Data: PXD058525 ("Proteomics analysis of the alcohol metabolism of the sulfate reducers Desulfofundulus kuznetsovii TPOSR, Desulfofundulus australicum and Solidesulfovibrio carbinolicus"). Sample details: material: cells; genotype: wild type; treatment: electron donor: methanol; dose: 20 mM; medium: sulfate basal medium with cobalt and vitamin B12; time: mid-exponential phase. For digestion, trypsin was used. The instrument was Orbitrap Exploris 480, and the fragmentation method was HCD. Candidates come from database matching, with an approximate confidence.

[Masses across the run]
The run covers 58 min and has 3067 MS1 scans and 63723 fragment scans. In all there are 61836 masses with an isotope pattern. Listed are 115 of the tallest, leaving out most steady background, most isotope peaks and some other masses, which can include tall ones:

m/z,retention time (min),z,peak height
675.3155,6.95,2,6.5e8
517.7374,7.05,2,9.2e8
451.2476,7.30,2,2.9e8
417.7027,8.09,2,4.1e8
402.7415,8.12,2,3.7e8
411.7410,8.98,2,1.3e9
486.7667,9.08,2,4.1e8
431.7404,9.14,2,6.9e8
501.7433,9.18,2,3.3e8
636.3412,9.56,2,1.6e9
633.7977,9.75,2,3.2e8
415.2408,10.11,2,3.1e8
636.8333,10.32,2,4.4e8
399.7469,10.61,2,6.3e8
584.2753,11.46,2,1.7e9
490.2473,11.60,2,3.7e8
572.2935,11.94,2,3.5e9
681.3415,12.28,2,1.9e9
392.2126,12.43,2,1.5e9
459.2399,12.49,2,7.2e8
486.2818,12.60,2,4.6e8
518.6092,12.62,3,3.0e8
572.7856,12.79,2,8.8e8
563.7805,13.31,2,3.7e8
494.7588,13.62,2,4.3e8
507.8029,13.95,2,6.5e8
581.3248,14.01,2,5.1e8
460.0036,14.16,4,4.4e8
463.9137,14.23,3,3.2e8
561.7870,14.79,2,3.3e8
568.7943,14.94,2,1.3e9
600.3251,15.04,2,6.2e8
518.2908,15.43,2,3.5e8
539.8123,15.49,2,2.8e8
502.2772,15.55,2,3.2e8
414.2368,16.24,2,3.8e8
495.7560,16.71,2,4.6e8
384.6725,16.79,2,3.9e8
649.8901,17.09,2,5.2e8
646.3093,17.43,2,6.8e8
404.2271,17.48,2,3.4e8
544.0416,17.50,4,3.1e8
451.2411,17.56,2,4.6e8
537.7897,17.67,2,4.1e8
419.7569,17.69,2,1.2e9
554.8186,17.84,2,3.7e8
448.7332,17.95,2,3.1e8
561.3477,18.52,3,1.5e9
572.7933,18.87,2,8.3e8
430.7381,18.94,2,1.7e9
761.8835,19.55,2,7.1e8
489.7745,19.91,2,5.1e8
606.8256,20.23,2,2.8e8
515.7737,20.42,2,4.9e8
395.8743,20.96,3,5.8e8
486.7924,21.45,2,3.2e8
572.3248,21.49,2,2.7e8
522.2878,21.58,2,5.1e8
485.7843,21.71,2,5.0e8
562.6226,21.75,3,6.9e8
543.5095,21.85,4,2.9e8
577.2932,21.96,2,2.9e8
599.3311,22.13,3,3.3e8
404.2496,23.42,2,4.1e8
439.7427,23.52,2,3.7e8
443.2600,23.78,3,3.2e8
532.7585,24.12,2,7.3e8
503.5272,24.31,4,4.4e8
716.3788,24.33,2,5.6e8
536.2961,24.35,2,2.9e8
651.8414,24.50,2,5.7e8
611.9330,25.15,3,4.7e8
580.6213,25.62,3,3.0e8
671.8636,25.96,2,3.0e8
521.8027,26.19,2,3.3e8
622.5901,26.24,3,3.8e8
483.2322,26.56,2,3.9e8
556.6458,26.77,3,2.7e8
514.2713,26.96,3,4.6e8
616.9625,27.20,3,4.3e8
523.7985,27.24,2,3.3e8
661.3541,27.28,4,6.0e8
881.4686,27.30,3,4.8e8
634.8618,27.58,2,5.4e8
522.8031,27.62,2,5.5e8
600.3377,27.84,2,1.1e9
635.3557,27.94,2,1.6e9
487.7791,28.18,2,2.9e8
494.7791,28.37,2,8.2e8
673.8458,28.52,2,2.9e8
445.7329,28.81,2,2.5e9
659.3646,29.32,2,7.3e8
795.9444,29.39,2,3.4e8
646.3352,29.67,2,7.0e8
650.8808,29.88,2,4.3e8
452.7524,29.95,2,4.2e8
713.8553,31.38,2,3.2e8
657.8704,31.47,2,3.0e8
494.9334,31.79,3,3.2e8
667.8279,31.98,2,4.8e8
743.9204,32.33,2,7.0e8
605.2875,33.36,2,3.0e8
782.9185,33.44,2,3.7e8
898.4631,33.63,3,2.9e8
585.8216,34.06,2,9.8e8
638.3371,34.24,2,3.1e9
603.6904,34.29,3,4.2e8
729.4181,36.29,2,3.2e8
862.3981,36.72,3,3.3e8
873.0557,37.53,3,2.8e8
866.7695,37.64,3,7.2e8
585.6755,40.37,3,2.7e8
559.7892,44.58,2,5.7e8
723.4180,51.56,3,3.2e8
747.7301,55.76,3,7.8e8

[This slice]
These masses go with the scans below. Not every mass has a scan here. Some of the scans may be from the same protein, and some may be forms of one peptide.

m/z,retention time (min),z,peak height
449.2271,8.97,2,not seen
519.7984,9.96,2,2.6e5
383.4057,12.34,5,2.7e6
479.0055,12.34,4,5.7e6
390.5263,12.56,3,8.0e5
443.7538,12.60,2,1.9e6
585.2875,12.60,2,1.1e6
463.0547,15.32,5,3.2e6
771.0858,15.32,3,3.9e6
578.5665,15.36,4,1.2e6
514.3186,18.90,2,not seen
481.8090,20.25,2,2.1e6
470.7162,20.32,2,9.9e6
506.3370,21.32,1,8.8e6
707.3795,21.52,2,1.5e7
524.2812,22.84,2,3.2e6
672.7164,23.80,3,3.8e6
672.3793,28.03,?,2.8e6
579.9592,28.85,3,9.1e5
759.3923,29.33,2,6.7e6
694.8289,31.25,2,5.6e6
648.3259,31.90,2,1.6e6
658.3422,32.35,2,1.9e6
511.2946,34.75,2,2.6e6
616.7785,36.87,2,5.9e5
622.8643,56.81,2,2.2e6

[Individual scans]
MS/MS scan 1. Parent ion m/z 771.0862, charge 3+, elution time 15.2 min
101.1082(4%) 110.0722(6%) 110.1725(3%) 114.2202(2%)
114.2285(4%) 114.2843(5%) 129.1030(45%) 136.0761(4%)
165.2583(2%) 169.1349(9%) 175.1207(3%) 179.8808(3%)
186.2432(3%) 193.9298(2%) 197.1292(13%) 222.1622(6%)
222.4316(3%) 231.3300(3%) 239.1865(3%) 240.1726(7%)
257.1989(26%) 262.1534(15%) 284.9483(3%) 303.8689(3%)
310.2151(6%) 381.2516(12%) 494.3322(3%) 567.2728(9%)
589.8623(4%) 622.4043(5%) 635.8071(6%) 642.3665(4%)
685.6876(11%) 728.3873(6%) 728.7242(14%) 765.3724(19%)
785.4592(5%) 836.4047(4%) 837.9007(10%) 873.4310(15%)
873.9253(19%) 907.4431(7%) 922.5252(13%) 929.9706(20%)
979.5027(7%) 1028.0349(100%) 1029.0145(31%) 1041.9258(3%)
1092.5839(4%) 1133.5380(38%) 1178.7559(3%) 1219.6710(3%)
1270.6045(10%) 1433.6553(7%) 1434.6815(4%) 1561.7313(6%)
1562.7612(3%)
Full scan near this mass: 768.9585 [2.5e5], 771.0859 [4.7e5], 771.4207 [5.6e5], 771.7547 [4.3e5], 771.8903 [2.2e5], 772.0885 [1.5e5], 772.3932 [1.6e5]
Labelled peaks:
175.1207 → y1 +R
262.1534 → y2 +S
765.3724 → y7
836.4047 → y8 +A
907.4431 → y9 +A
1133.5380 → y11 +PE
567.2728 → y11²⁺
1270.6045 → y12 +H
635.8071 → y12²⁺
1433.6553 → y13 +Y
1561.7313 → y14 +Q
837.9007 → y15²⁺ +I
873.4310 → y16²⁺ +A
929.9706 → y17²⁺ +I
979.5027 → y18²⁺ +V
1028.0349 → y19²⁺ +P
685.6876 → y19³⁺
728.3873 → y20³⁺ +K
257.1989 → b2 +KK
129.1030 → b2²⁺
589.8623 → b10²⁺
239.1865 → b2-H2O
240.1726 → b2-NH3
310.2151 → b6-H2O²⁺
101.1082 → a1
169.1349 → internal-PV-CO
197.1292 → internal-PV
381.2516 → internal-PVIA
110.0722 → imm(H)
136.0761 → imm(Y)
728.7242 → y20³⁺ 13C
873.9253 → y16²⁺ 13C
ID: KKPVIAIQYHPEAAPGPHDSR (confidence 99%)
From: Carbamoyl phosphate synthase small chain (carA, A0A4P6HKM2, Solidesulfovibrio carbinolicus)

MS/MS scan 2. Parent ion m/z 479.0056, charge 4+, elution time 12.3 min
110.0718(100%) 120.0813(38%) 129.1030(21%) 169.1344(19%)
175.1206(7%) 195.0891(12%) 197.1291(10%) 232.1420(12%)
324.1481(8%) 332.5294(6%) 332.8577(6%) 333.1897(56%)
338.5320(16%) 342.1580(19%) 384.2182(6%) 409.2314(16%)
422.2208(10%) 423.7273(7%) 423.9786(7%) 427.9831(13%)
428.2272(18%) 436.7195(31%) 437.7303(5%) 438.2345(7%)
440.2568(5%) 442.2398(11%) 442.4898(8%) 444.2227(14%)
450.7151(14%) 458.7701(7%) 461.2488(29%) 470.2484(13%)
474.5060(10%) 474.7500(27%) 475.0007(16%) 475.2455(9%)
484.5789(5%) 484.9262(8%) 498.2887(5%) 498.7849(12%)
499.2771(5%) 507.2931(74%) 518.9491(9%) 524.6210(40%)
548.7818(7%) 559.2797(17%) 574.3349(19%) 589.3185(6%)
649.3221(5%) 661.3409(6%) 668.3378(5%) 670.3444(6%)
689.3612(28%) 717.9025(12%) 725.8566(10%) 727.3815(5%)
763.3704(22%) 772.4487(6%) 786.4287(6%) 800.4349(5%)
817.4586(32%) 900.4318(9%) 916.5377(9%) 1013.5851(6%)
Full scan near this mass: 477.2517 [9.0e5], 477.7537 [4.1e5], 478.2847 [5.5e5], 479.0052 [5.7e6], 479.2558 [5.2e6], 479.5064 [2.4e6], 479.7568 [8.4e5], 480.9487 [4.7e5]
Labelled peaks:
175.1206 → y1 +R
232.1420 → y2 +G
333.1897 → y3 +T
461.2488 → y4 +Q
574.3349 → y5 +L
689.3612 → y6 +D
817.4586 → y7 +K
409.2314 → y7²⁺
916.5377 → y8 +V
458.7701 → y8²⁺
1013.5851 → y9 +P
507.2931 → y9²⁺
338.5320 → y9³⁺
384.2182 → y10³⁺ +H
717.9025 → y13²⁺ +GLN
786.4287 → y14²⁺ +H
524.6210 → y14³⁺
427.9831 → y15⁴⁺ +H
589.3185 → y16³⁺ +G
442.2398 → y16⁴⁺
342.1580 → b3 +FGH
649.3221 → b6 +HGL
763.3704 → b7 +N
900.4318 → b8 +H
450.7151 → b8²⁺
548.7818 → b10²⁺ +PV
670.3444 → b12²⁺ +KD
484.9262 → b13³⁺ +L
444.2227 → y4-NH3
800.4349 → y7-NH3
498.2887 → y9-H2O²⁺
498.7849 → y9-NH3²⁺
324.1481 → b3-H2O
661.3409 → b12-H2O²⁺
474.5060 → precursor-H2O⁴⁺
474.7500 → precursor-NH3⁴⁺
169.1344 → internal-PV-CO
195.0891 → internal-GH
197.1291 → internal-PV
422.2208 → internal-HGLN
440.2568 → internal-PVKD
110.0718 → imm(H)
120.0813 → imm(F)
442.4898 → y16⁴⁺ 13C
475.0007 → precursor-NH3⁴⁺ 13C
ID: FGHHGLNHPVKDLQTGR (confidence 99%)
From: Carbamoyl phosphate synthase small chain (carA, A0A4P6HKM2, Solidesulfovibrio carbinolicus)

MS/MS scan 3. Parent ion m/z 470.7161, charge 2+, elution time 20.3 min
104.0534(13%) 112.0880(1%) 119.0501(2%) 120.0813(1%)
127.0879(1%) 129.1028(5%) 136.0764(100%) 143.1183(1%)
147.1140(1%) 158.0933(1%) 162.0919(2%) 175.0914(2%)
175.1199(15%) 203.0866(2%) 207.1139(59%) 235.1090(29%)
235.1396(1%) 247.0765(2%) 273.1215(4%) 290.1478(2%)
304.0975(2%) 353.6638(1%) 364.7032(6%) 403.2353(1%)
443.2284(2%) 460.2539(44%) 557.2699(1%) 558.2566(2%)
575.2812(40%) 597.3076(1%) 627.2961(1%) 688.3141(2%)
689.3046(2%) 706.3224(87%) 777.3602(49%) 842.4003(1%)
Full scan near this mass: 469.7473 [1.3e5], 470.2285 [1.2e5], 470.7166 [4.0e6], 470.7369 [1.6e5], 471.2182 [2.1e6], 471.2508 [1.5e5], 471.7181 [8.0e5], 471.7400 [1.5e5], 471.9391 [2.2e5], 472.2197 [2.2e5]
Labelled peaks:
175.1199 → y1 +R
290.1478 → y2 +D
403.2353 → y3 +L
460.2539 → y4 +G
575.2812 → y5 +D
706.3224 → y6 +M
353.6638 → y6²⁺
777.3602 → y7 +A
235.1090 → b2 +YA
158.0933 → y1-NH3
273.1215 → y2-NH3
443.2284 → y4-NH3
557.2699 → y5-H2O
558.2566 → y5-NH3
688.3141 → y6-H2O
207.1139 → a2
175.0914 → internal-AM-CO
203.0866 → internal-AM
247.0765 → internal-MD
304.0975 → internal-MDG
104.0534 → imm(M)
112.0880 → imm(R-NH3)
136.0764 → imm(Y)
ID: YAMDGLDR (confidence 99%)
From: ParA family protein (C3Y92_19945, A0A4P6HVL2, Solidesulfovibrio carbinolicus)

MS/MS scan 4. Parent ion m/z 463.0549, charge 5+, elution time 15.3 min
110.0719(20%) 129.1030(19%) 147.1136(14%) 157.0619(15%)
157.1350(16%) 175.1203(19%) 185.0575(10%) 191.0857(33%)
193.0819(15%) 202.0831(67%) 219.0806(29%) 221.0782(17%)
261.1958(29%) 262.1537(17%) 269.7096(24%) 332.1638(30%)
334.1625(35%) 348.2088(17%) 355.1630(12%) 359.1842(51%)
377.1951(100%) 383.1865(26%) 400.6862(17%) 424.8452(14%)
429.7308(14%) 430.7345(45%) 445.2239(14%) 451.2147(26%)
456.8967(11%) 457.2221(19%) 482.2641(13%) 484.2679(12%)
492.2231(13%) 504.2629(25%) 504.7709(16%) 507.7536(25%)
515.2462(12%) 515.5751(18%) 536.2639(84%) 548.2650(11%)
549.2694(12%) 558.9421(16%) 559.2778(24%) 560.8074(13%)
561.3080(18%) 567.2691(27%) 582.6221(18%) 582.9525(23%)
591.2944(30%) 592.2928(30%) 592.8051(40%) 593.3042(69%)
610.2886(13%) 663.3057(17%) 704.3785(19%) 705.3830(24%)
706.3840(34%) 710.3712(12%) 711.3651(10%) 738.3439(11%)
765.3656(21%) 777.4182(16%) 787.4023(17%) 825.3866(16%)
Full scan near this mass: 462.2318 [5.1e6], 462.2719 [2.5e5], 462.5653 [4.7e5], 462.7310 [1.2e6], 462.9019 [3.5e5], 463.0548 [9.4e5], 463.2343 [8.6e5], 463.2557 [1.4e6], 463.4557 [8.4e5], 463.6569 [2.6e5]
The same neutral mass as scan 1, in a different charge state and at about the same time. Recurring here: that scan's b2²⁺, y1, y2, y7 and y11²⁺.
Labelled peaks:
175.1203 → y1 +R
262.1537 → y2 +S
765.3656 → y7
383.1865 → y7²⁺
567.2691 → y11²⁺
558.9421 → y15³⁺
582.6221 → y16³⁺ +A
129.1030 → b2²⁺ +KK
445.2239 → y9-H2O²⁺
110.0719 → imm(H)
559.2778 → y15³⁺ 13C
582.9525 → y16³⁺ 13C
ID: KKPVIAIQYHPEAAPGPHDSR (confidence 90%)
From: Carbamoyl phosphate synthase small chain (carA, A0A4P6HKM2, Solidesulfovibrio carbinolicus)

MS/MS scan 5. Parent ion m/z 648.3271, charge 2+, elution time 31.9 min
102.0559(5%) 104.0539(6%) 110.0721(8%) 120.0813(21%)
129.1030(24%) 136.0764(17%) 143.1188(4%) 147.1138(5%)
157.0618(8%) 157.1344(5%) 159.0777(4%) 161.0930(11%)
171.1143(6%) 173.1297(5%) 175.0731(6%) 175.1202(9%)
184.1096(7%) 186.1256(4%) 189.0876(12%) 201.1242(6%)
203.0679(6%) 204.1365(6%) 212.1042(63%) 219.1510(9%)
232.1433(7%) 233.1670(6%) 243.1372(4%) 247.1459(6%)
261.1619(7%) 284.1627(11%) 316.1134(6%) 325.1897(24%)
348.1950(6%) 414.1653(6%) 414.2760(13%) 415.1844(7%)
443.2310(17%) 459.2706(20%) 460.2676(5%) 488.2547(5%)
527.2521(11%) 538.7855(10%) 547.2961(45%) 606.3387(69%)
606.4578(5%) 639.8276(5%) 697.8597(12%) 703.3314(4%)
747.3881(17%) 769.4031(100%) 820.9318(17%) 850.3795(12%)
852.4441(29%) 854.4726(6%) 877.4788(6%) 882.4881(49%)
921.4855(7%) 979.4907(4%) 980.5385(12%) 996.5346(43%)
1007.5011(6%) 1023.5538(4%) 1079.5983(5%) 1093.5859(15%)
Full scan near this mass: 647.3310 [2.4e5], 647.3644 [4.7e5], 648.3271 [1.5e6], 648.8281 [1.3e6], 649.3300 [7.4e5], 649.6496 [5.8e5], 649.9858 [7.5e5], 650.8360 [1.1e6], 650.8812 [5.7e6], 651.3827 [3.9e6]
Labelled peaks:
175.1202 → y1 +R
232.1433 → y2 +G
459.2706 → y4 +NL
606.3387 → y5 +F
769.4031 → y6 +Y
882.4881 → y7 +L
996.5346 → y8 +N
1093.5859 → y9 +P
547.2961 → y9²⁺
203.0679 → b2 +SD
414.1653 → b4 +PN
527.2521 → b5 +L
538.7855 → y9-NH3²⁺
175.0731 → a2
143.1188 → internal-LG-CO
171.1143 → internal-LG
184.1096 → internal-PN-CO
212.1042 → internal-PN
325.1897 → internal-PNL
488.2547 → internal-PNLY
120.0813 → imm(F)
136.0764 → imm(Y)
ID: SDPNLYFNLGR (confidence 99%)
From: Uncharacterized protein (C3Y92_09710, A0A4P6HLL8, Solidesulfovibrio carbinolicus)

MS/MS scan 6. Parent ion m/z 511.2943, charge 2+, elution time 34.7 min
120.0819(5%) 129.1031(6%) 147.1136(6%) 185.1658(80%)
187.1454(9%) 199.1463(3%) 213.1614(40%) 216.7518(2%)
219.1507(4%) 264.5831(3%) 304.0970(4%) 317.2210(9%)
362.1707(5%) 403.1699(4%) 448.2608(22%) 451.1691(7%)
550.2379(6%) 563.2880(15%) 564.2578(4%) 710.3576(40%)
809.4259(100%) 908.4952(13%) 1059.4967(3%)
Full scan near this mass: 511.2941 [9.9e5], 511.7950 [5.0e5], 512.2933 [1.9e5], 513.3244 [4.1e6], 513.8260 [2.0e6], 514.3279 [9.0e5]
Labelled peaks:
147.1136 → y1 +K
317.2210 → y3 +GI
448.2608 → y4 +M
563.2880 → y5 +D
710.3576 → y6 +F
809.4259 → y7 +V
908.4952 → y8 +V
213.1614 → b2 +LV
129.1031 → y1-H2O
185.1658 → a2
199.1463 → internal-VV
304.0970 → internal-DMG
362.1707 → internal-VFD
451.1691 → internal-FDMG
120.0819 → imm(F)
ID: LVVFDMGIK (confidence 99%)
From: Carbamoyl phosphate synthase small chain (carA, A0A4P6HKM2, Solidesulfovibrio carbinolicus)

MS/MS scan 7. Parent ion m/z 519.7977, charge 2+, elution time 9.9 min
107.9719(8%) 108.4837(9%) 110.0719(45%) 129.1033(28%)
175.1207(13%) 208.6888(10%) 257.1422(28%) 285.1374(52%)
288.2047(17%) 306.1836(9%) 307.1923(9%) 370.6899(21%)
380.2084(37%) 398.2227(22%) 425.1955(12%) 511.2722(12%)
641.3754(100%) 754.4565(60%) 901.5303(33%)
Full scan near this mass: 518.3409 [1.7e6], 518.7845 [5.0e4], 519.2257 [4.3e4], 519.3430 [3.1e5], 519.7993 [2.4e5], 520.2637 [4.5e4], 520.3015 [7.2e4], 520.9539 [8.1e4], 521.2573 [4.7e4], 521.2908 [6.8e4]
Labelled peaks:
175.1207 → y1 +R
641.3754 → y6
754.4565 → y7 +I
901.5303 → y8 +F
285.1374 → b2 +HF
398.2227 → b3 +I
380.2084 → b3-H2O
257.1422 → a2
110.0719 → imm(H)
ID: HFIPSGKPR (confidence 99%)
From: Tfp pilus assembly protein PilF (C3Y92_18375, A0A4P6HQM7, Solidesulfovibrio carbinolicus)

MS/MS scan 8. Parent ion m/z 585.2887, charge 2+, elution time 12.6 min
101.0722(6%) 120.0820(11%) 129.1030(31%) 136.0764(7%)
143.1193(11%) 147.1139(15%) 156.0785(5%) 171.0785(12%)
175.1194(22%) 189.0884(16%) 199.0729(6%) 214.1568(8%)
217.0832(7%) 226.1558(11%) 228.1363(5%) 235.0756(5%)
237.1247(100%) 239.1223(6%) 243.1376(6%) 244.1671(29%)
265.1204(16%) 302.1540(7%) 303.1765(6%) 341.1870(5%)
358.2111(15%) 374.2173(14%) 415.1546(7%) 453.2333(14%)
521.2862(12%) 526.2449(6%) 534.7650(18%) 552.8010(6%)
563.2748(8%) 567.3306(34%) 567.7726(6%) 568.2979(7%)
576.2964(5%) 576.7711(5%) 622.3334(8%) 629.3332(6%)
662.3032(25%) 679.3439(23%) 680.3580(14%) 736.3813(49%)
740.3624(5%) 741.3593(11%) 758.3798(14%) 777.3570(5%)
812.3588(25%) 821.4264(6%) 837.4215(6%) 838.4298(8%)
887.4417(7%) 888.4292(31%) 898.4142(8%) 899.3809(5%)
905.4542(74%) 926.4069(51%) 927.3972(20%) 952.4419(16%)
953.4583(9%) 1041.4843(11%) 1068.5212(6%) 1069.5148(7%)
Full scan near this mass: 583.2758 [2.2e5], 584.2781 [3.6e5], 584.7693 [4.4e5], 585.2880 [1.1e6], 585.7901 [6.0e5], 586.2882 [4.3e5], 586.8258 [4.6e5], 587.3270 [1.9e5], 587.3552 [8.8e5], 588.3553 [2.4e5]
Labelled peaks:
147.1139 → y1 +K
244.1671 → y2 +P
358.2111 → y3 +N
237.1247 → y4²⁺ +D
629.3332 → y5 +R
758.3798 → y6 +E
905.4542 → y7 +F
453.2333 → y7²⁺
1068.5212 → y8 +Y
534.7650 → y8²⁺
265.1204 → b2 +TY
812.3588 → b6
926.4069 → b7 +N
129.1030 → y1-H2O
226.1558 → y2-H2O
341.1870 → y3-NH3
740.3624 → y6-H2O
741.3593 → y6-NH3
887.4417 → y7-H2O
888.4292 → y7-NH3
526.2449 → y8-NH3²⁺
898.4142 → a7
576.7711 → precursor-NH3²⁺
120.0820 → imm(F)
136.0764 → imm(Y)
ID: TYFERDNPK (confidence 99%)
From: Tfp pilus assembly protein PilF (C3Y92_18375, A0A4P6HQM7, Solidesulfovibrio carbinolicus)
Probably mixed in: ESNTGGTFAQR, charge 2, m/z 584.27; its peaks: y1 175.1194, b2 217.0832, y3 374.2173, y4 521.2862, y5 622.3334, y7 736.3813, y8 837.4215

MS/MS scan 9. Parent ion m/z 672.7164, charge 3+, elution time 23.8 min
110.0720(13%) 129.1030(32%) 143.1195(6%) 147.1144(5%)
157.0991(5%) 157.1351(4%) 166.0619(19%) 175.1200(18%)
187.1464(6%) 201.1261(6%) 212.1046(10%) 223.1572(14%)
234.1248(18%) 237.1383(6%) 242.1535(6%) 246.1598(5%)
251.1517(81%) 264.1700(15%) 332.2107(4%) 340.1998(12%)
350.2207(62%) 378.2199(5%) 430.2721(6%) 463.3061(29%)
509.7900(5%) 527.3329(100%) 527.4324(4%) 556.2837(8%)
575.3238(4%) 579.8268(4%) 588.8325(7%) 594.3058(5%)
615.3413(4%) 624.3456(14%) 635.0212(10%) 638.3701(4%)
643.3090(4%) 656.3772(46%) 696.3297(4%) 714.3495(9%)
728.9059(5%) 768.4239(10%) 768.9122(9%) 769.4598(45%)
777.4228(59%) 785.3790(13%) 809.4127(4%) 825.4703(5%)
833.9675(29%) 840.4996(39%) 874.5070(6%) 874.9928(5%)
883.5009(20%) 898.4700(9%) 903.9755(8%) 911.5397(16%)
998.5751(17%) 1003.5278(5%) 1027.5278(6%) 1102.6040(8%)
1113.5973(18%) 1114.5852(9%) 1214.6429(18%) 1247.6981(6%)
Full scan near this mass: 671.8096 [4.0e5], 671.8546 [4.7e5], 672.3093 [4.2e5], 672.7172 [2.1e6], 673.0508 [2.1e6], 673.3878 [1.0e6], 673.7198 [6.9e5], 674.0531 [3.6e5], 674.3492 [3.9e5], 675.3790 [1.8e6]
Labelled peaks:
175.1200 → y1 +R
246.1598 → y2 +A
527.3329 → y5 +PAL
264.1700 → y5²⁺
656.3772 → y6 +E
769.4598 → y7 +L
840.4996 → y8 +A
911.5397 → y9 +A
998.5751 → y10 +S
1113.5973 → y11 +D
1214.6429 → y12 +T
728.9059 → y14²⁺ +NK
777.4228 → y15²⁺ +P
833.9675 → y16²⁺ +L
883.5009 → y17²⁺ +V
635.0212 → y18³⁺ +H
251.1517 → b2 +LH
350.2207 → b3 +V
463.3061 → b4 +L
509.7900 → b9²⁺
588.8325 → b11²⁺ +SA
1247.6981 → b12 +A
624.3456 → b12²⁺
638.3701 → y6-H2O
768.4239 → y15-H2O²⁺
768.9122 → y15-NH3²⁺
874.9928 → y17-NH3²⁺
332.2107 → b3-H2O
579.8268 → b11-H2O²⁺
615.3413 → b12-H2O²⁺
223.1572 → a2
212.1046 → internal-PN
237.1383 → internal-HV
340.1998 → internal-PNK
643.3090 → internal-PNKTDS
110.0720 → imm(H)
ID: LHVLPNKTDSAALEPALAR (confidence 99%)
From: ParA family protein (C3Y92_19945, A0A4P6HVL2, Solidesulfovibrio carbinolicus)

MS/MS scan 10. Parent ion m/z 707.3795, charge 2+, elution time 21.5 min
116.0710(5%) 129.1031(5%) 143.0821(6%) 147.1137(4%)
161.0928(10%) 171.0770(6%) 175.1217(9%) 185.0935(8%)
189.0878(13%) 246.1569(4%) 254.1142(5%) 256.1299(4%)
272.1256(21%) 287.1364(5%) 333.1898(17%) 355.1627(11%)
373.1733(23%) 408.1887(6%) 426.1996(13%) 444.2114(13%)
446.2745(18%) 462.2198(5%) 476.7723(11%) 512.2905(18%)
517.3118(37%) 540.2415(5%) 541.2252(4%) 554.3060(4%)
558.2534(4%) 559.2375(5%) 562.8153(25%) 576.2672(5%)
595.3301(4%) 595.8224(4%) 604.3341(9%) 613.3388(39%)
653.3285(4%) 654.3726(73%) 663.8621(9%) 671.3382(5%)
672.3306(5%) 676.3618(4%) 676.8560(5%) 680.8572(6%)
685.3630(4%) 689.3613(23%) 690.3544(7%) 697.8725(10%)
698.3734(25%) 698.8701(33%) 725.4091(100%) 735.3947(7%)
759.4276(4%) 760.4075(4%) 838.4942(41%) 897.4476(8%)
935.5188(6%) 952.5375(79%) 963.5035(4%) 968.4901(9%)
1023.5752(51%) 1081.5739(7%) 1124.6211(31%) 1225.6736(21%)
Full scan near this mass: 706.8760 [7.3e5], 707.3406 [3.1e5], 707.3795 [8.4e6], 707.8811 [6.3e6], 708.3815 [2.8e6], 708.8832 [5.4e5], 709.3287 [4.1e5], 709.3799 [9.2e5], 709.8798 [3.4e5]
Labelled peaks:
175.1217 → y1 +R
246.1569 → y2 +A
333.1898 → y3 +S
446.2745 → y4 +L
517.3118 → y5 +A
654.3726 → y6 +H
725.4091 → y7 +A
838.4942 → y8 +L
952.5375 → y9 +N
476.7723 → y9²⁺
1023.5752 → y10 +A
512.2905 → y10²⁺
1124.6211 → y11 +T
562.8153 → y11²⁺
1225.6736 → y12 +T
613.3388 → y12²⁺
663.8621 → y13²⁺ +T
189.0878 → b2 +ST
462.2198 → b5 +TTA
576.2672 → b6 +N
897.4476 → b9 +LAH
968.4901 → b10 +A
1081.5739 → b11 +L
935.5188 → y9-NH3
554.3060 → y11-NH3²⁺
604.3341 → y12-H2O²⁺
171.0770 → b2-H2O
272.1256 → b3-H2O
373.1733 → b4-H2O
444.2114 → b5-H2O
558.2534 → b6-H2O
559.2375 → b6-NH3
671.3382 → b7-H2O
161.0928 → a2
698.3734 → precursor-H2O²⁺
698.8701 → precursor-NH3²⁺
287.1364 → internal-TAN
ID: STTTANLAHALSAR (confidence 99%)
From: ParA family protein (C3Y92_19945, A0A4P6HVL2, Solidesulfovibrio carbinolicus)

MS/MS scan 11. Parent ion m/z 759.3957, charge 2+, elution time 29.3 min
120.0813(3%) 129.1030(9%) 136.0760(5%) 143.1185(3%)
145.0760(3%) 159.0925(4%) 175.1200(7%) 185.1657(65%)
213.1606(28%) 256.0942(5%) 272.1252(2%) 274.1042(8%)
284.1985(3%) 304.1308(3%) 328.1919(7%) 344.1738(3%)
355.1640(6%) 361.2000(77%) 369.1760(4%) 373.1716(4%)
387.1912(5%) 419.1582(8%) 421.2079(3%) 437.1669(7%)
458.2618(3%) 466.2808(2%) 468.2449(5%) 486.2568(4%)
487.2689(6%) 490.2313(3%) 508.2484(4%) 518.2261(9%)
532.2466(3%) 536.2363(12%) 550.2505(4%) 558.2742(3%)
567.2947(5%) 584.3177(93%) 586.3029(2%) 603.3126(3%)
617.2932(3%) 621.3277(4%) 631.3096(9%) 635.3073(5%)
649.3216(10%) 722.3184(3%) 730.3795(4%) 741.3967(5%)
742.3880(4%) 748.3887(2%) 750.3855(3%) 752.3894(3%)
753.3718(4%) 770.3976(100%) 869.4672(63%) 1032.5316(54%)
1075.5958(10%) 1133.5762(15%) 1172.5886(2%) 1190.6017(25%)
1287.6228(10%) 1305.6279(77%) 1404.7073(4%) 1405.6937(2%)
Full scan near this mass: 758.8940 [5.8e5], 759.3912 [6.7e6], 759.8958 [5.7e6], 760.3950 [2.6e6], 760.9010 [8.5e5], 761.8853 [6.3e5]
Labelled peaks:
175.1200 → y1 +R
487.2689 → y5
584.3177 → y6 +P
770.3976 → y7 +W
869.4672 → y8 +V
1032.5316 → y9 +Y
1133.5762 → y10 +T
567.2947 → y10²⁺
1190.6017 → y11 +G
1305.6279 → y12 +D
1404.7073 → y13 +V
213.1606 → b2 +IV
328.1919 → b3 +D
486.2568 → b5 +GT
649.3216 → b6 +Y
748.3887 → b7 +V
752.3894 → y7-H2O
753.3718 → y7-NH3
1172.5886 → y11-H2O
1287.6228 → y12-H2O
468.2449 → b5-H2O
631.3096 → b6-H2O
730.3795 → b7-H2O
185.1657 → a2
458.2618 → a5
621.3277 → a6
750.3855 → precursor-H2O²⁺
256.0942 → internal-DGT-H2O
272.1252 → internal-VDG
274.1042 → internal-DGT
373.1716 → internal-VDGT
421.2079 → internal-GTYV
437.1669 → internal-DGTY
136.0760 → imm(Y)
159.0925 → imm(W)
ID: IVDGTYVWPGTGPR (confidence 99%)
From: Carbamoyl phosphate synthase small chain (carA, A0A4P6HKM2, Solidesulfovibrio carbinolicus)

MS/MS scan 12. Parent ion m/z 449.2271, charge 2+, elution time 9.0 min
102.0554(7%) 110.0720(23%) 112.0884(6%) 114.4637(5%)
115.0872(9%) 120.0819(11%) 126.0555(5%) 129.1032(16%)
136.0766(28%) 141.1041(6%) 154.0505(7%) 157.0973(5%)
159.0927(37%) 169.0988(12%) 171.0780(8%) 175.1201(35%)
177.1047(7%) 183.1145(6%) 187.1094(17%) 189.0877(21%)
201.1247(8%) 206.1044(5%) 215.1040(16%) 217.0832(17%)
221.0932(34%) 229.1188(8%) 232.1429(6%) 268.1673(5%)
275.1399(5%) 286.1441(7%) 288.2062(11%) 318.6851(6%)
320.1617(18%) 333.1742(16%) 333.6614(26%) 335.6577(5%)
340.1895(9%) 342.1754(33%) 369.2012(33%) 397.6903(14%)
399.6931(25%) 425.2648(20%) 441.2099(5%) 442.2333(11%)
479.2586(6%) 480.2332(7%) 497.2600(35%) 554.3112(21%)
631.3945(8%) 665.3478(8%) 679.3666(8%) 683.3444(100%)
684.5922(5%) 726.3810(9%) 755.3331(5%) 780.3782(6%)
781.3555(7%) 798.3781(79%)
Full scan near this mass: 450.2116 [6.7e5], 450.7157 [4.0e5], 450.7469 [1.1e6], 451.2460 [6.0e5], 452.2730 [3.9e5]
Labelled peaks:
175.1201 → y1 +R
288.2062 → y2 +I
425.2648 → y3 +H
554.3112 → y4 +E
683.3444 → y5 +E
342.1754 → y5²⁺
798.3781 → y6 +D
399.6931 → y6²⁺
215.1040 → b2 +VD
333.1742 → y5-H2O²⁺
781.3555 → y6-NH3
187.1094 → a2
102.0554 → imm(E)
110.0720 → imm(H)
112.0884 → imm(R-NH3)
ID: VDEEHIR (confidence 99%)
From: Tfp pilus assembly protein PilF (C3Y92_18375, A0A4P6HQM7, Solidesulfovibrio carbinolicus)

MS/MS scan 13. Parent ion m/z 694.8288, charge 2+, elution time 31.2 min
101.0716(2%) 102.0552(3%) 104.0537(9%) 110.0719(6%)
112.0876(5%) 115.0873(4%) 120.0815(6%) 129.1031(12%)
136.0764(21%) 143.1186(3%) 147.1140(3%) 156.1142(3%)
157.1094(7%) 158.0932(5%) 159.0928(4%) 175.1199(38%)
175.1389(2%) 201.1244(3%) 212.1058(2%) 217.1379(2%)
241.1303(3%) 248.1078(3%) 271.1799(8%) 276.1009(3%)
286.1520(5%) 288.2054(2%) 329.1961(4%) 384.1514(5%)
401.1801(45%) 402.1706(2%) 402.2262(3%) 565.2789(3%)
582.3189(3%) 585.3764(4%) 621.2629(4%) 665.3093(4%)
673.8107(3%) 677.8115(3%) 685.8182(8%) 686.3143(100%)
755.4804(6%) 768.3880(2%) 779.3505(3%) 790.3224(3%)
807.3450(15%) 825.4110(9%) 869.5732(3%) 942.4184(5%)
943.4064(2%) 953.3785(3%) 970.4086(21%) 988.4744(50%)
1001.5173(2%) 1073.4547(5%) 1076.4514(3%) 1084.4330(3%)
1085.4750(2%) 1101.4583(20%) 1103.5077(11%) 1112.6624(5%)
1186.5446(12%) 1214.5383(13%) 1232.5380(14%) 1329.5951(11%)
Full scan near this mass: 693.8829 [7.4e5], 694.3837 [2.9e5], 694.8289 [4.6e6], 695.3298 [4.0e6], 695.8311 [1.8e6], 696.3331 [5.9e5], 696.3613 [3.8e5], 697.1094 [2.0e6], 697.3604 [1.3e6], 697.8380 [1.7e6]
Labelled peaks:
175.1199 → y1 +R
288.2054 → y2 +L
768.3880 → y5 +WYM
825.4110 → y6 +G
988.4744 → y7 +Y
1103.5077 → y8 +D
1232.5380 → y9 +E
286.1520 → b2 +RE
401.1801 → b3 +D
621.2629 → b5 +YG
807.3450 → b6 +W
970.4086 → b7 +Y
1101.4583 → b8 +M
1214.5383 → b9 +L
157.1094 → y1-H2O
158.0932 → y1-NH3
271.1799 → y2-NH3
565.2789 → y4-NH3
384.1514 → b3-NH3
790.3224 → b6-NH3
953.3785 → b7-NH3
1084.4330 → b8-NH3
779.3505 → a6
942.4184 → a7
1073.4547 → a8
1186.5446 → a9
685.8182 → precursor-H2O²⁺
686.3143 → precursor-NH3²⁺
102.0552 → imm(E)
104.0537 → imm(M)
112.0876 → imm(R-NH3)
136.0764 → imm(Y)
159.0928 → imm(W)
ID: REDYGWYMLR (confidence 99%)
From: ParA family protein (C3Y92_19945, A0A4P6HVL2, Solidesulfovibrio carbinolicus)

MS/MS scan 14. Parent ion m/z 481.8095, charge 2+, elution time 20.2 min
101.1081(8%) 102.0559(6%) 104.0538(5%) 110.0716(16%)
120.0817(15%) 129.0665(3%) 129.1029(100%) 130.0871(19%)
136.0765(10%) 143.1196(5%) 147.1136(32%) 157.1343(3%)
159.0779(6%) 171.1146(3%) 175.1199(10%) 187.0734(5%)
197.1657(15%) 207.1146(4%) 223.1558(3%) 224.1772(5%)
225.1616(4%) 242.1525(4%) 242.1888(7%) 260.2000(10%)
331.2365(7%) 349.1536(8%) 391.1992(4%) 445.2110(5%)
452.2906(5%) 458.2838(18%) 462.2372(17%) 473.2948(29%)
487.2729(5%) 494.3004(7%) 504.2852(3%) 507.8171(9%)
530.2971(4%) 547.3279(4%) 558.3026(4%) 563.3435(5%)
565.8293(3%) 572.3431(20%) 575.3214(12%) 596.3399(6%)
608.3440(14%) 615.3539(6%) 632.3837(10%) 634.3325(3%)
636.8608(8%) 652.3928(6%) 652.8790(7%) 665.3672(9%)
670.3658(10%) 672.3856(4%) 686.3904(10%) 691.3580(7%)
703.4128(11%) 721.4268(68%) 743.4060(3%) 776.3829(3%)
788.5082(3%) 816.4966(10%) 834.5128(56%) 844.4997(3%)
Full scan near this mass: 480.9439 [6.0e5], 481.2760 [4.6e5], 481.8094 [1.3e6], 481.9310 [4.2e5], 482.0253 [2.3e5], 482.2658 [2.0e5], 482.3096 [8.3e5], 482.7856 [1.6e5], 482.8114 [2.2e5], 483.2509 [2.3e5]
Labelled peaks:
147.1136 → y1 +K
260.2000 → y2 +L
331.2365 → y3 +A
494.3004 → y4 +Y
608.3440 → y5 +N
721.4268 → y6 +L
834.5128 → y7 +L
242.1888 → b2 +KL
632.3837 → b5 +LNY
703.4128 → b6 +A
816.4966 → b7 +L
129.1029 → y1-H2O
130.0871 → y1-NH3
224.1772 → b2-H2O
225.1616 → b2-NH3
452.2906 → b4-NH3
615.3539 → b5-NH3
686.3904 → b6-NH3
101.1081 → a1
788.5082 → a7
473.2948 → precursor-NH3²⁺
349.1536 → internal-NYA
391.1992 → internal-LNY
462.2372 → internal-LNYA
504.2852 → internal-LLNY
136.0765 → imm(Y)
ID: KLLNYALK (confidence 99%)
From: Uncharacterized protein (C3Y92_09710, A0A4P6HLL8, Solidesulfovibrio carbinolicus)

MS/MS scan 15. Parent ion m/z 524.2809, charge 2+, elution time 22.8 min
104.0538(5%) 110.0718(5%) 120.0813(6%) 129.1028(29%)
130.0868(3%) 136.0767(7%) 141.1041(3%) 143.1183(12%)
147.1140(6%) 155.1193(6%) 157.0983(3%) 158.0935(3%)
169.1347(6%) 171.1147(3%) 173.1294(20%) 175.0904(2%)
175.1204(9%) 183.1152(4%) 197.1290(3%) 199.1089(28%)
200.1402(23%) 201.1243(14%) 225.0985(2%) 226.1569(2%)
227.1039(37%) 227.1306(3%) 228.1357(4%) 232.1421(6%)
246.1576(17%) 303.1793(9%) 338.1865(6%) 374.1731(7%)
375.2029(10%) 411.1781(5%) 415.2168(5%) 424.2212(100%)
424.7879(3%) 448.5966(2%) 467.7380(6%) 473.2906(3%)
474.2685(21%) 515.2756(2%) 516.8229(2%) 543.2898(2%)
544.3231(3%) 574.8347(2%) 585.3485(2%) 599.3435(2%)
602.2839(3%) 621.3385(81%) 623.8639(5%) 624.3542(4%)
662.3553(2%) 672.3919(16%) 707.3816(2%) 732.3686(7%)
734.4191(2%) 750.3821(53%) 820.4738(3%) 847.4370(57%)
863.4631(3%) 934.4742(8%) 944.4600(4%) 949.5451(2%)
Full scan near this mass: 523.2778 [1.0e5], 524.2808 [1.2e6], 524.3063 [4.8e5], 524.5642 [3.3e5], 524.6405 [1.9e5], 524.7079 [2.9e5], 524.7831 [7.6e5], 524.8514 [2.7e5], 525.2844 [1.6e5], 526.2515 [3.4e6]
Labelled peaks:
175.1204 → y1 +R
246.1576 → y2 +A
375.2029 → y3 +E
474.2685 → y4 +V
621.3385 → y5 +F
750.3821 → y6 +E
847.4370 → y7 +P
424.2212 → y7²⁺
934.4742 → y8 +S
467.7380 → y8²⁺
201.1243 → b2 +LS
158.0935 → y1-NH3
732.3686 → y6-H2O
415.2168 → y7-H2O²⁺
183.1152 → b2-H2O
173.1294 → a2
515.2756 → precursor-H2O²⁺
199.1089 → internal-PE-CO
227.1039 → internal-PE
374.1731 → internal-PEF
602.2839 → internal-PEFVE
120.0813 → imm(F)
ID: LSPEFVEAR (confidence 99%)
From: Uncharacterized protein (C3Y92_09710, A0A4P6HLL8, Solidesulfovibrio carbinolicus)

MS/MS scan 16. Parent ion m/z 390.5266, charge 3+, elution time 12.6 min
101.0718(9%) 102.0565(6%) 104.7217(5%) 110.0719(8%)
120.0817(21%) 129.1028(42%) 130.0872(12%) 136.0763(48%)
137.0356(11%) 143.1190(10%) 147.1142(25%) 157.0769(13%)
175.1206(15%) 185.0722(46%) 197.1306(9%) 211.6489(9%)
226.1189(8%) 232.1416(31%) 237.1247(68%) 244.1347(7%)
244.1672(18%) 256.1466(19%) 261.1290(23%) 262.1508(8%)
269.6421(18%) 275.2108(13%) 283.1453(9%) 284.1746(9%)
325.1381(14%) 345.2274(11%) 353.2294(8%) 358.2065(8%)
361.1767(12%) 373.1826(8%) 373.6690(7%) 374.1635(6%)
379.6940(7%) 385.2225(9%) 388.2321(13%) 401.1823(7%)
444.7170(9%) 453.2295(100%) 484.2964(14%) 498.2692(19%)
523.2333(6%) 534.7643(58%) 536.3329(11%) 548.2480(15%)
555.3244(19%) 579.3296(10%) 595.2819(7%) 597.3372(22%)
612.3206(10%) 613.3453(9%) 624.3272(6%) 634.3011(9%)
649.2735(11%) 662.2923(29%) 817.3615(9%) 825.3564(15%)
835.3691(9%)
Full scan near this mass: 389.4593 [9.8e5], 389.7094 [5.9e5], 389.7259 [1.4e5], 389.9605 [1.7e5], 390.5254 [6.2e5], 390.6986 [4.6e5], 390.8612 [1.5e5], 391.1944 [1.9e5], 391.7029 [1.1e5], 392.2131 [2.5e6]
Same neutral mass as scan 8, at another charge and at about the same time. Recurring here: scan 8's y1, y2, y3, y4²⁺, y7²⁺ and y8²⁺.
Labelled peaks:
147.1142 → y1 +K
244.1672 → y2 +P
358.2065 → y3 +N
237.1247 → y4²⁺ +D
379.6940 → y6²⁺ +ER
453.2295 → y7²⁺ +F
534.7643 → y8²⁺ +Y
129.1028 → y1-H2O
130.0872 → y1-NH3
612.3206 → y5-NH3
444.7170 → y7-NH3²⁺
401.1823 → internal-ERD
548.2480 → internal-FERD
102.0565 → imm(E)
120.0817 → imm(F)
136.0763 → imm(Y)
ID: TYFERDNPK (confidence 99%)
From: Tfp pilus assembly protein PilF (C3Y92_18375, A0A4P6HQM7, Solidesulfovibrio carbinolicus)

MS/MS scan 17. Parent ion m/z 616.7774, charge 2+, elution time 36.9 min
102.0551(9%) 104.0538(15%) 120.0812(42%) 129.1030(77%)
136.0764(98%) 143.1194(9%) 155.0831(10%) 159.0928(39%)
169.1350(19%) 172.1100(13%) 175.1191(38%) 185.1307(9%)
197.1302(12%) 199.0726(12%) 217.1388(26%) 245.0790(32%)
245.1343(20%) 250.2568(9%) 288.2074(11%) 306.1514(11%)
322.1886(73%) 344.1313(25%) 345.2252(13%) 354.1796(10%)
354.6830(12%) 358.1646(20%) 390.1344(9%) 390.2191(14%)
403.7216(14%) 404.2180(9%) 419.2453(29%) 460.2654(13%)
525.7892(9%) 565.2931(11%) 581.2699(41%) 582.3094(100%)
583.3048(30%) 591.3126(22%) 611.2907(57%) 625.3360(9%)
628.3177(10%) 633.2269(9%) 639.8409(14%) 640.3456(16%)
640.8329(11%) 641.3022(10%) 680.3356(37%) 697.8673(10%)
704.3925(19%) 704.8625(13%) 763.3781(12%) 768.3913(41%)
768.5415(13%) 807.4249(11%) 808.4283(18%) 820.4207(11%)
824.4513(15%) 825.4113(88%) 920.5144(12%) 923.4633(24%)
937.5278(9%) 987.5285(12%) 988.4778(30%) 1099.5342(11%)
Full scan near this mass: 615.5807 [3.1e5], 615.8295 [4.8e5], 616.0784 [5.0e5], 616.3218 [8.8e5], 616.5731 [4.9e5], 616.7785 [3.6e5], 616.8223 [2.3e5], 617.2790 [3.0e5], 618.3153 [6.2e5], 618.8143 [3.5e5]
Against scan 13, the neutral mass is about 156.10 Da lighter. The peaks in common include that scan's y1, y2, y5, y6 and y7. Shifted by that mass: that scan's b3 to 245.0790 (b2 here).
Labelled peaks:
175.1191 → y1 +R
288.2074 → y2 +L
419.2453 → y3 +M
582.3094 → y4 +Y
768.3913 → y5 +W
825.4113 → y6 +G
988.4778 → y7 +Y
245.0790 → b2 +ED
390.1344 → b3-H2O
102.0551 → a1
104.0538 → imm(M)
136.0764 → imm(Y)
159.0928 → imm(W)
ID: EDYGWYMLR (confidence 99%)
From: ParA family protein (C3Y92_19945, A0A4P6HVL2, Solidesulfovibrio carbinolicus)
Probably mixed in: QAGTRNPVIMLDEIDKVGSDFR, charge 4, m/z 616.07; its peaks: y2 322.1886, y5 581.2699, b6 628.3177, y6 680.3356, y8 923.4633, b9 937.5278

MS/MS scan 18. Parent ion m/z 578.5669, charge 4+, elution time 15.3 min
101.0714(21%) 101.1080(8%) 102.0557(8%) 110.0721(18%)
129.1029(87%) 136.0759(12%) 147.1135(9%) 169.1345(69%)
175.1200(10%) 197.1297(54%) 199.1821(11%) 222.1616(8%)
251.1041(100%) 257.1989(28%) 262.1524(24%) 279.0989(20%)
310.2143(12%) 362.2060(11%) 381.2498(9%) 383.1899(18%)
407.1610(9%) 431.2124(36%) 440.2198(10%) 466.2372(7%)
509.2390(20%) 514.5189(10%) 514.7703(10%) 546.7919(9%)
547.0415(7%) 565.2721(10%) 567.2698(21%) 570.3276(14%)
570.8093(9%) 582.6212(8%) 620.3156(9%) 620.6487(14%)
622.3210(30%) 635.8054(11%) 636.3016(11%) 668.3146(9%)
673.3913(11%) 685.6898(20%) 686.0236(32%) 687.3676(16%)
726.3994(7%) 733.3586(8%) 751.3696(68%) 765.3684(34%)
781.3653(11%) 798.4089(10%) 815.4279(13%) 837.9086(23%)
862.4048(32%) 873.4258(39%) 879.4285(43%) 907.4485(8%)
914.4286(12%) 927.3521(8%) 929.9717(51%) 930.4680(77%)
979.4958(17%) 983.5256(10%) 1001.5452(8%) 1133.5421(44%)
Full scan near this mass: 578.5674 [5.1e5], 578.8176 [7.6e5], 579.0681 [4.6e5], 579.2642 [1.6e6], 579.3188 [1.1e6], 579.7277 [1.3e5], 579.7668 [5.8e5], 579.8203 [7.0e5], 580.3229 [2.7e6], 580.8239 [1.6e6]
The same neutral mass as scan 4, in a different charge state and at about the same time. Shared peaks include that scan's b2²⁺, y1, y2, y7, y7²⁺, y11²⁺ and y16³⁺.
Labelled peaks:
175.1200 → y1 +R
262.1524 → y2 +S
668.3146 → y6
765.3684 → y7 +P
383.1899 → y7²⁺
907.4485 → y9 +AA
1133.5421 → y11 +PE
567.2698 → y11²⁺
635.8054 → y12²⁺ +H
781.3653 → y14²⁺ +QY
837.9086 → y15²⁺ +I
873.4258 → y16²⁺ +A
582.6212 → y16³⁺
929.9717 → y17²⁺ +I
620.3156 → y17³⁺
979.4958 → y18²⁺ +V
685.6898 → y19³⁺ +P
514.5189 → y19⁴⁺
257.1989 → b2 +KK
129.1029 → b2²⁺
101.1080 → a1
310.2143 → internal-PVI
381.2498 → internal-PVIA
101.0714 → imm(Q)
102.0557 → imm(E)
110.0721 → imm(H)
136.0759 → imm(Y)
514.7703 → y19⁴⁺ 13C
620.6487 → y17³⁺ 13C
636.3016 → y12²⁺ 13C
686.0236 → y19³⁺ 13C
930.4680 → y17²⁺ 13C
ID: KKPVIAIQYHPEAAPGPHDSR (confidence 99%)
From: Carbamoyl phosphate synthase small chain (carA, A0A4P6HKM2, Solidesulfovibrio carbinolicus)
Probably mixed in: DYQELM(ox)NTK, charge 2, m/z 579.26; its peaks: y1 147.1135, b2 279.0989, y3 362.2060, b3 407.1610, y4 509.2390, y6 751.3696, y7 879.4285

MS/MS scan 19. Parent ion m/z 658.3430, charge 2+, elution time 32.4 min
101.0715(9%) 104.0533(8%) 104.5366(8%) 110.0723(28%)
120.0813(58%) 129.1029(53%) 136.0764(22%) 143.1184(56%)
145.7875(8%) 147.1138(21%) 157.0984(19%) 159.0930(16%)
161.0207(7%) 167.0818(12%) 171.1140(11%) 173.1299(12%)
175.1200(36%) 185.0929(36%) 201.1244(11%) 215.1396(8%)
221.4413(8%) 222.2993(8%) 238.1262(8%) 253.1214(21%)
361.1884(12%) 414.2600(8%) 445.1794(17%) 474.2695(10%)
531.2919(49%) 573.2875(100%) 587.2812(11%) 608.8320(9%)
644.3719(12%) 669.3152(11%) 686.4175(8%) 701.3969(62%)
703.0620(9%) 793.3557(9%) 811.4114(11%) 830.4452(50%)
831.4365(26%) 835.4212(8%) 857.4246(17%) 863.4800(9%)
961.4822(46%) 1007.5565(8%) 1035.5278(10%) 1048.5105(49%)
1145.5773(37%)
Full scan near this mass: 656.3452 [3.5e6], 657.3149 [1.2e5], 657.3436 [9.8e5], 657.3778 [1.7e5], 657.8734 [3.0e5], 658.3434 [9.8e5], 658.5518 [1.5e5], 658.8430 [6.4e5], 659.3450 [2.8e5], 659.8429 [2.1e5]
Labelled peaks:
175.1200 → y1 +R
361.1884 → y3 +AD
474.2695 → y4 +L
531.2919 → y5 +G
644.3719 → y6 +L
701.3969 → y7 +G
830.4452 → y8 +E
961.4822 → y9 +M
1048.5105 → y10 +S
1145.5773 → y11 +P
573.2875 → y11²⁺
171.1140 → b2 +GL
143.1184 → a2
157.0984 → internal-PS-CO
167.0818 → internal-PS-H2O
185.0929 → internal-PS
445.1794 → internal-PSME
104.0533 → imm(M)
ID: GLPSMEGLGLADR (confidence 99%)
From: Carbamoyl phosphate synthase small chain (carA, A0A4P6HKM2, Solidesulfovibrio carbinolicus)

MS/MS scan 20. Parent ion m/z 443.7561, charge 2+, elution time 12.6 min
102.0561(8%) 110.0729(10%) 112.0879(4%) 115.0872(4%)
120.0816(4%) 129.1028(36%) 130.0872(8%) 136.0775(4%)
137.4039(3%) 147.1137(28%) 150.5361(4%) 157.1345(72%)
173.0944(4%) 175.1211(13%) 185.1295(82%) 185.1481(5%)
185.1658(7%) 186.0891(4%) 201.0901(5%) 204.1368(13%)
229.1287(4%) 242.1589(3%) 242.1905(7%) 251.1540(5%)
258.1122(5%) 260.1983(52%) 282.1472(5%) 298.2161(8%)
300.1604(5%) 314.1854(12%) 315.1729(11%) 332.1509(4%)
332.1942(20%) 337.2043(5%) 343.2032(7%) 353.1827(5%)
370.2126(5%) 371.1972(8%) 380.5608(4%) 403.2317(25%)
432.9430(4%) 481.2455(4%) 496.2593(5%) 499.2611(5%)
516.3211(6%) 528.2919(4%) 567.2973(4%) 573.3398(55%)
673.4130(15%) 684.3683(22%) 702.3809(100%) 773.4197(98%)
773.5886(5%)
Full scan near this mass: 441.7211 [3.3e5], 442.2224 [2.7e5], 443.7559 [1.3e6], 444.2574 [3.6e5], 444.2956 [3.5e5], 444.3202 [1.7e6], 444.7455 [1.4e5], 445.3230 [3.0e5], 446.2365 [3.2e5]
Labelled peaks:
147.1137 → y1 +K
204.1368 → y2 +G
332.1942 → y3 +Q
403.2317 → y4 +A
516.3211 → y5 +L
573.3398 → y6 +G
702.3809 → y7 +E
773.4197 → y8 +A
185.1295 → b2 +IA
371.1972 → b4 +EG
129.1028 → y1-H2O
130.0872 → y1-NH3
314.1854 → y3-H2O
315.1729 → y3-NH3
684.3683 → y7-H2O
353.1827 → b4-H2O
157.1345 → a2
173.0944 → internal-AE-CO
186.0891 → internal-QG
201.0901 → internal-AE
258.1122 → internal-AEG
370.2126 → internal-GLAQ
102.0561 → imm(E)
ID: IAEGLAQGK (confidence 99%)
From: Uncharacterized protein (C3Y92_09710, A0A4P6HLL8, Solidesulfovibrio carbinolicus)

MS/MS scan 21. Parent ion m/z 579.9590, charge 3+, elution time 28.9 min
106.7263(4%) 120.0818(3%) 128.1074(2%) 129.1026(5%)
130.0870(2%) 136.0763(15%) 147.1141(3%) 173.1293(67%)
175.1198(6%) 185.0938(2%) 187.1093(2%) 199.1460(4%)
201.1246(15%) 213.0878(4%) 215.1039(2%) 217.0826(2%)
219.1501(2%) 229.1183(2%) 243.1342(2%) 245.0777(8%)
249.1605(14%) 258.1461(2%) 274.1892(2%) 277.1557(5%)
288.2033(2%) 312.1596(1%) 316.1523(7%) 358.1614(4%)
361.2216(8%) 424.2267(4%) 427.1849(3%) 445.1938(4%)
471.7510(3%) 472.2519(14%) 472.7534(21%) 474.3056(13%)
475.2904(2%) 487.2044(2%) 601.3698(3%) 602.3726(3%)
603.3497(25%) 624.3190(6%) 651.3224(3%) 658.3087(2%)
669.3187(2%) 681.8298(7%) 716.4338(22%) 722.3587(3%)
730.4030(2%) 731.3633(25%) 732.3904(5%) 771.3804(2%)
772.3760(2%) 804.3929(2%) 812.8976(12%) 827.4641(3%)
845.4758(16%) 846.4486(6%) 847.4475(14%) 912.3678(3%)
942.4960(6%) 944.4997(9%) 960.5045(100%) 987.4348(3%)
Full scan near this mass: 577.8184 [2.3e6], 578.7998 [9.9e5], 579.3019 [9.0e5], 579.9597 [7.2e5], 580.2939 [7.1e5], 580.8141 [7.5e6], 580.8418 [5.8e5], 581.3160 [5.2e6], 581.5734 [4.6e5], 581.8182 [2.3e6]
Labelled peaks:
147.1141 → y1 +K
475.2904 → y4 +KAE
624.3190 → y9²⁺
681.8298 → y10²⁺ +D
731.3633 → y11²⁺ +V
812.8976 → y12²⁺ +Y
277.1557 → b2 +LY
129.1026 → y1-H2O
130.0870 → y1-NH3
258.1461 → y2-H2O
722.3587 → y11-H2O²⁺
249.1605 → a2
136.0763 → imm(Y)
ID: LYVDWERWDKAEK (confidence 99%)
From: Uncharacterized protein (C3Y92_09710, A0A4P6HLL8, Solidesulfovibrio carbinolicus)
Probably mixed in: SIDELELSVR, charge 2, m/z 580.81; its peaks: y1 175.1198, b2 201.1246, y2 274.1892, b3 316.1523, y3 361.2216, b4 445.1938, y4 474.3056, y5 603.3497, y6 716.4338, y7 845.4758, y8 960.5045

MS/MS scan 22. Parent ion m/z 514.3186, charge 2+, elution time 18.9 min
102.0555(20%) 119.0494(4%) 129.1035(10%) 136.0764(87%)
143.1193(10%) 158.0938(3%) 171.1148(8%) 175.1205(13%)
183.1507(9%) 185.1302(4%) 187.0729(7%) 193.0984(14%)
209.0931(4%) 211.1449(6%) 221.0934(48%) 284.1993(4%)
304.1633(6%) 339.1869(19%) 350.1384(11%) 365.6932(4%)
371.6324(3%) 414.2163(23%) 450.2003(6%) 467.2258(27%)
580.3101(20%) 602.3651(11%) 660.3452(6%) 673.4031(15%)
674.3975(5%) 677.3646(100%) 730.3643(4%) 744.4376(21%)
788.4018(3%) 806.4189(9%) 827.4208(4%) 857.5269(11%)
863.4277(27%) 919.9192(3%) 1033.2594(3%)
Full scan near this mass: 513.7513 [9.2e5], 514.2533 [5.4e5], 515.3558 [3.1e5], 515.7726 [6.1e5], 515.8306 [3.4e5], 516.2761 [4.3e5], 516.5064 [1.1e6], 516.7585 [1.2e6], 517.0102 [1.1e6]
Labelled peaks:
175.1205 → y1 +R
602.3651 → y6
673.4031 → y7 +A
744.4376 → y8 +A
857.5269 → y9 +I
171.1148 → b2 +AV
284.1993 → b3 +I
158.0938 → y1-NH3
143.1193 → a2
ID: AVIAAGAVVTR (confidence 90%)
From: Transferase (C3Y92_20255, A0A4P6HQL2, Solidesulfovibrio carbinolicus)
Probably mixed in: YGEPIYER, charge 2, m/z 513.75; its peaks: b2 221.0934, y2 304.1633, b3 350.1384, y3 467.2258, y4 580.3101, y5 677.3646, y7 863.4277

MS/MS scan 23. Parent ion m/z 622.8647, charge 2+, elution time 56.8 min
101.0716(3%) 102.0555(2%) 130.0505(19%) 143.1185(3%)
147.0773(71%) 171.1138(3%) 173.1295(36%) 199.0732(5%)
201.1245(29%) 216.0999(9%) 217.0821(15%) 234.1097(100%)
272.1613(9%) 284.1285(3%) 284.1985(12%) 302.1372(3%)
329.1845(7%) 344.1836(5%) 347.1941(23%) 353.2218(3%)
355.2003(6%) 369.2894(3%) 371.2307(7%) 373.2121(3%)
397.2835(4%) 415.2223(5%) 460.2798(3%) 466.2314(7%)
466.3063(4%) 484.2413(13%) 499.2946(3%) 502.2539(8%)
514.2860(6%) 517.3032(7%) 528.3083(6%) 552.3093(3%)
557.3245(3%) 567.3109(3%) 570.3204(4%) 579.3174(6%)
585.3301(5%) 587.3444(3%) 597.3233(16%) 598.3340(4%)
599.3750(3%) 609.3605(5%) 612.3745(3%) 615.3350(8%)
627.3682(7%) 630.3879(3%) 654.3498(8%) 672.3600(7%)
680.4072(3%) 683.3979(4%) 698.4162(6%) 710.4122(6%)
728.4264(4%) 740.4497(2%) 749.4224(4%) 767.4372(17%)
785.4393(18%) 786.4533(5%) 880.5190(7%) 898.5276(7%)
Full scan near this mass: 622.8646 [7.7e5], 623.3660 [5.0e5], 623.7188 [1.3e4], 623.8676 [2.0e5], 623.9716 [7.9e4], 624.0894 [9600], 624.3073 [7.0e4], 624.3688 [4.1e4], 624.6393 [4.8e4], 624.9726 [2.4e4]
Labelled peaks:
147.0773 → y1 +Q
234.1097 → y2 +S
347.1941 → y3 +L
460.2798 → y4 +I
517.3032 → y5 +G
630.3879 → y6 +L
201.1245 → b2 +SL
272.1613 → b3 +A
373.2121 → b4 +T
502.2539 → b5 +E
615.3350 → b6 +L
728.4264 → b7 +L
785.4393 → b8 +G
898.5276 → b9 +I
130.0505 → y1-NH3
216.0999 → y2-H2O
217.0821 → y2-NH3
329.1845 → y3-H2O
499.2946 → y5-H2O
612.3745 → y6-H2O
355.2003 → b4-H2O
484.2413 → b5-H2O
597.3233 → b6-H2O
710.4122 → b7-H2O
767.4372 → b8-H2O
880.5190 → b9-H2O
173.1295 → a2
587.3444 → a6
143.1185 → internal-LG-CO
171.1138 → internal-LG
284.1985 → internal-LLG
302.1372 → internal-ATE
344.1836 → internal-TEL
371.2307 → internal-GILS
397.2835 → internal-LLGI
415.2223 → internal-LATE
101.0716 → imm(Q)
102.0555 → imm(E)
ID: SLATELLGILSQ (confidence 99%)
From: ParA family protein (C3Y92_19945, A0A4P6HVL2, Solidesulfovibrio carbinolicus)

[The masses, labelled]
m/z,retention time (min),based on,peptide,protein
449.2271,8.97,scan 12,VDEEHIR,Tfp pilus assembly protein PilF (A0A4P6HQM7)
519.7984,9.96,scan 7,HFIPSGKPR,Tfp pilus assembly protein PilF (A0A4P6HQM7)
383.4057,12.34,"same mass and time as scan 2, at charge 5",FGHHGLNHPVKDLQTGR,carA
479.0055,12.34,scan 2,FGHHGLNHPVKDLQTGR,carA
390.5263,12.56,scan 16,TYFERDNPK,Tfp pilus assembly protein PilF (A0A4P6HQM7)
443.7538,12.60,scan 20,IAEGLAQGK,Uncharacterized protein (A0A4P6HLL8)
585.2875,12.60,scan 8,TYFERDNPK,Tfp pilus assembly protein PilF (A0A4P6HQM7)
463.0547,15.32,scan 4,KKPVIAIQYHPEAAPGPHDSR,carA
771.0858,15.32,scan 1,KKPVIAIQYHPEAAPGPHDSR,carA
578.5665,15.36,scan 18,KKPVIAIQYHPEAAPGPHDSR,carA
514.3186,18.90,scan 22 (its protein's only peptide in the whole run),AVIAAGAVVTR,Transferase (A0A4P6HQL2) (rests on one peptide)
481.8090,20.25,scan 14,KLLNYALK,Uncharacterized protein (A0A4P6HLL8)
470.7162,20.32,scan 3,YAMDGLDR,ParA family protein (A0A4P6HVL2)
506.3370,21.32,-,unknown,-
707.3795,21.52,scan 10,STTTANLAHALSAR,ParA family protein (A0A4P6HVL2)
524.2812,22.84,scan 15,LSPEFVEAR,Uncharacterized protein (A0A4P6HLL8)
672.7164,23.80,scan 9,LHVLPNKTDSAALEPALAR,ParA family protein (A0A4P6HVL2)
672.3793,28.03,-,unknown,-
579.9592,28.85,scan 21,LYVDWERWDKAEK,Uncharacterized protein (A0A4P6HLL8)
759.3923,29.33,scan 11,IVDGTYVWPGTGPR,carA
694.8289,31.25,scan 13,REDYGWYMLR,ParA family protein (A0A4P6HVL2)
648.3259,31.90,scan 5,SDPNLYFNLGR,Uncharacterized protein (A0A4P6HLL8)
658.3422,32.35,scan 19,GLPSMEGLGLADR,carA
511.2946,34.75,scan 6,LVVFDMGIK,carA
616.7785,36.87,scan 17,EDYGWYMLR,ParA family protein (A0A4P6HVL2)
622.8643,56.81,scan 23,SLATELLGILSQ,ParA family protein (A0A4P6HVL2)

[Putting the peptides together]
- Scans 1, 2, 4, 6, 11, 18 and 19: 5 peptides of Carbamoyl phosphate synthase small chain (carA, A0A4P6HKM2, Solidesulfovibrio carbinolicus). These scans cover residues 146-158, 177-199, 284-300 and 339-359 of its 375 residues.
- Scans 3, 9, 10, 13, 17 and 23: 6 peptides of ParA family protein (C3Y92_19945, A0A4P6HVL2, Solidesulfovibrio carbinolicus). These scans cover residues 17-30, 83-111, 157-164 and 250-261 of its 261 residues.
- Scans 5, 14, 15, 20 and 21: 5 peptides of Uncharacterized protein (C3Y92_09710, A0A4P6HLL8, Solidesulfovibrio carbinolicus). These scans cover residues 116-124, 216-239 and 247-263 of its 272 residues.
- Scans 7, 8, 12 and 16: 3 peptides of Tfp pilus assembly protein PilF (C3Y92_18375, A0A4P6HQM7, Solidesulfovibrio carbinolicus). These scans cover residues 64-72, 130-136 and 216-224 of its 271 residues.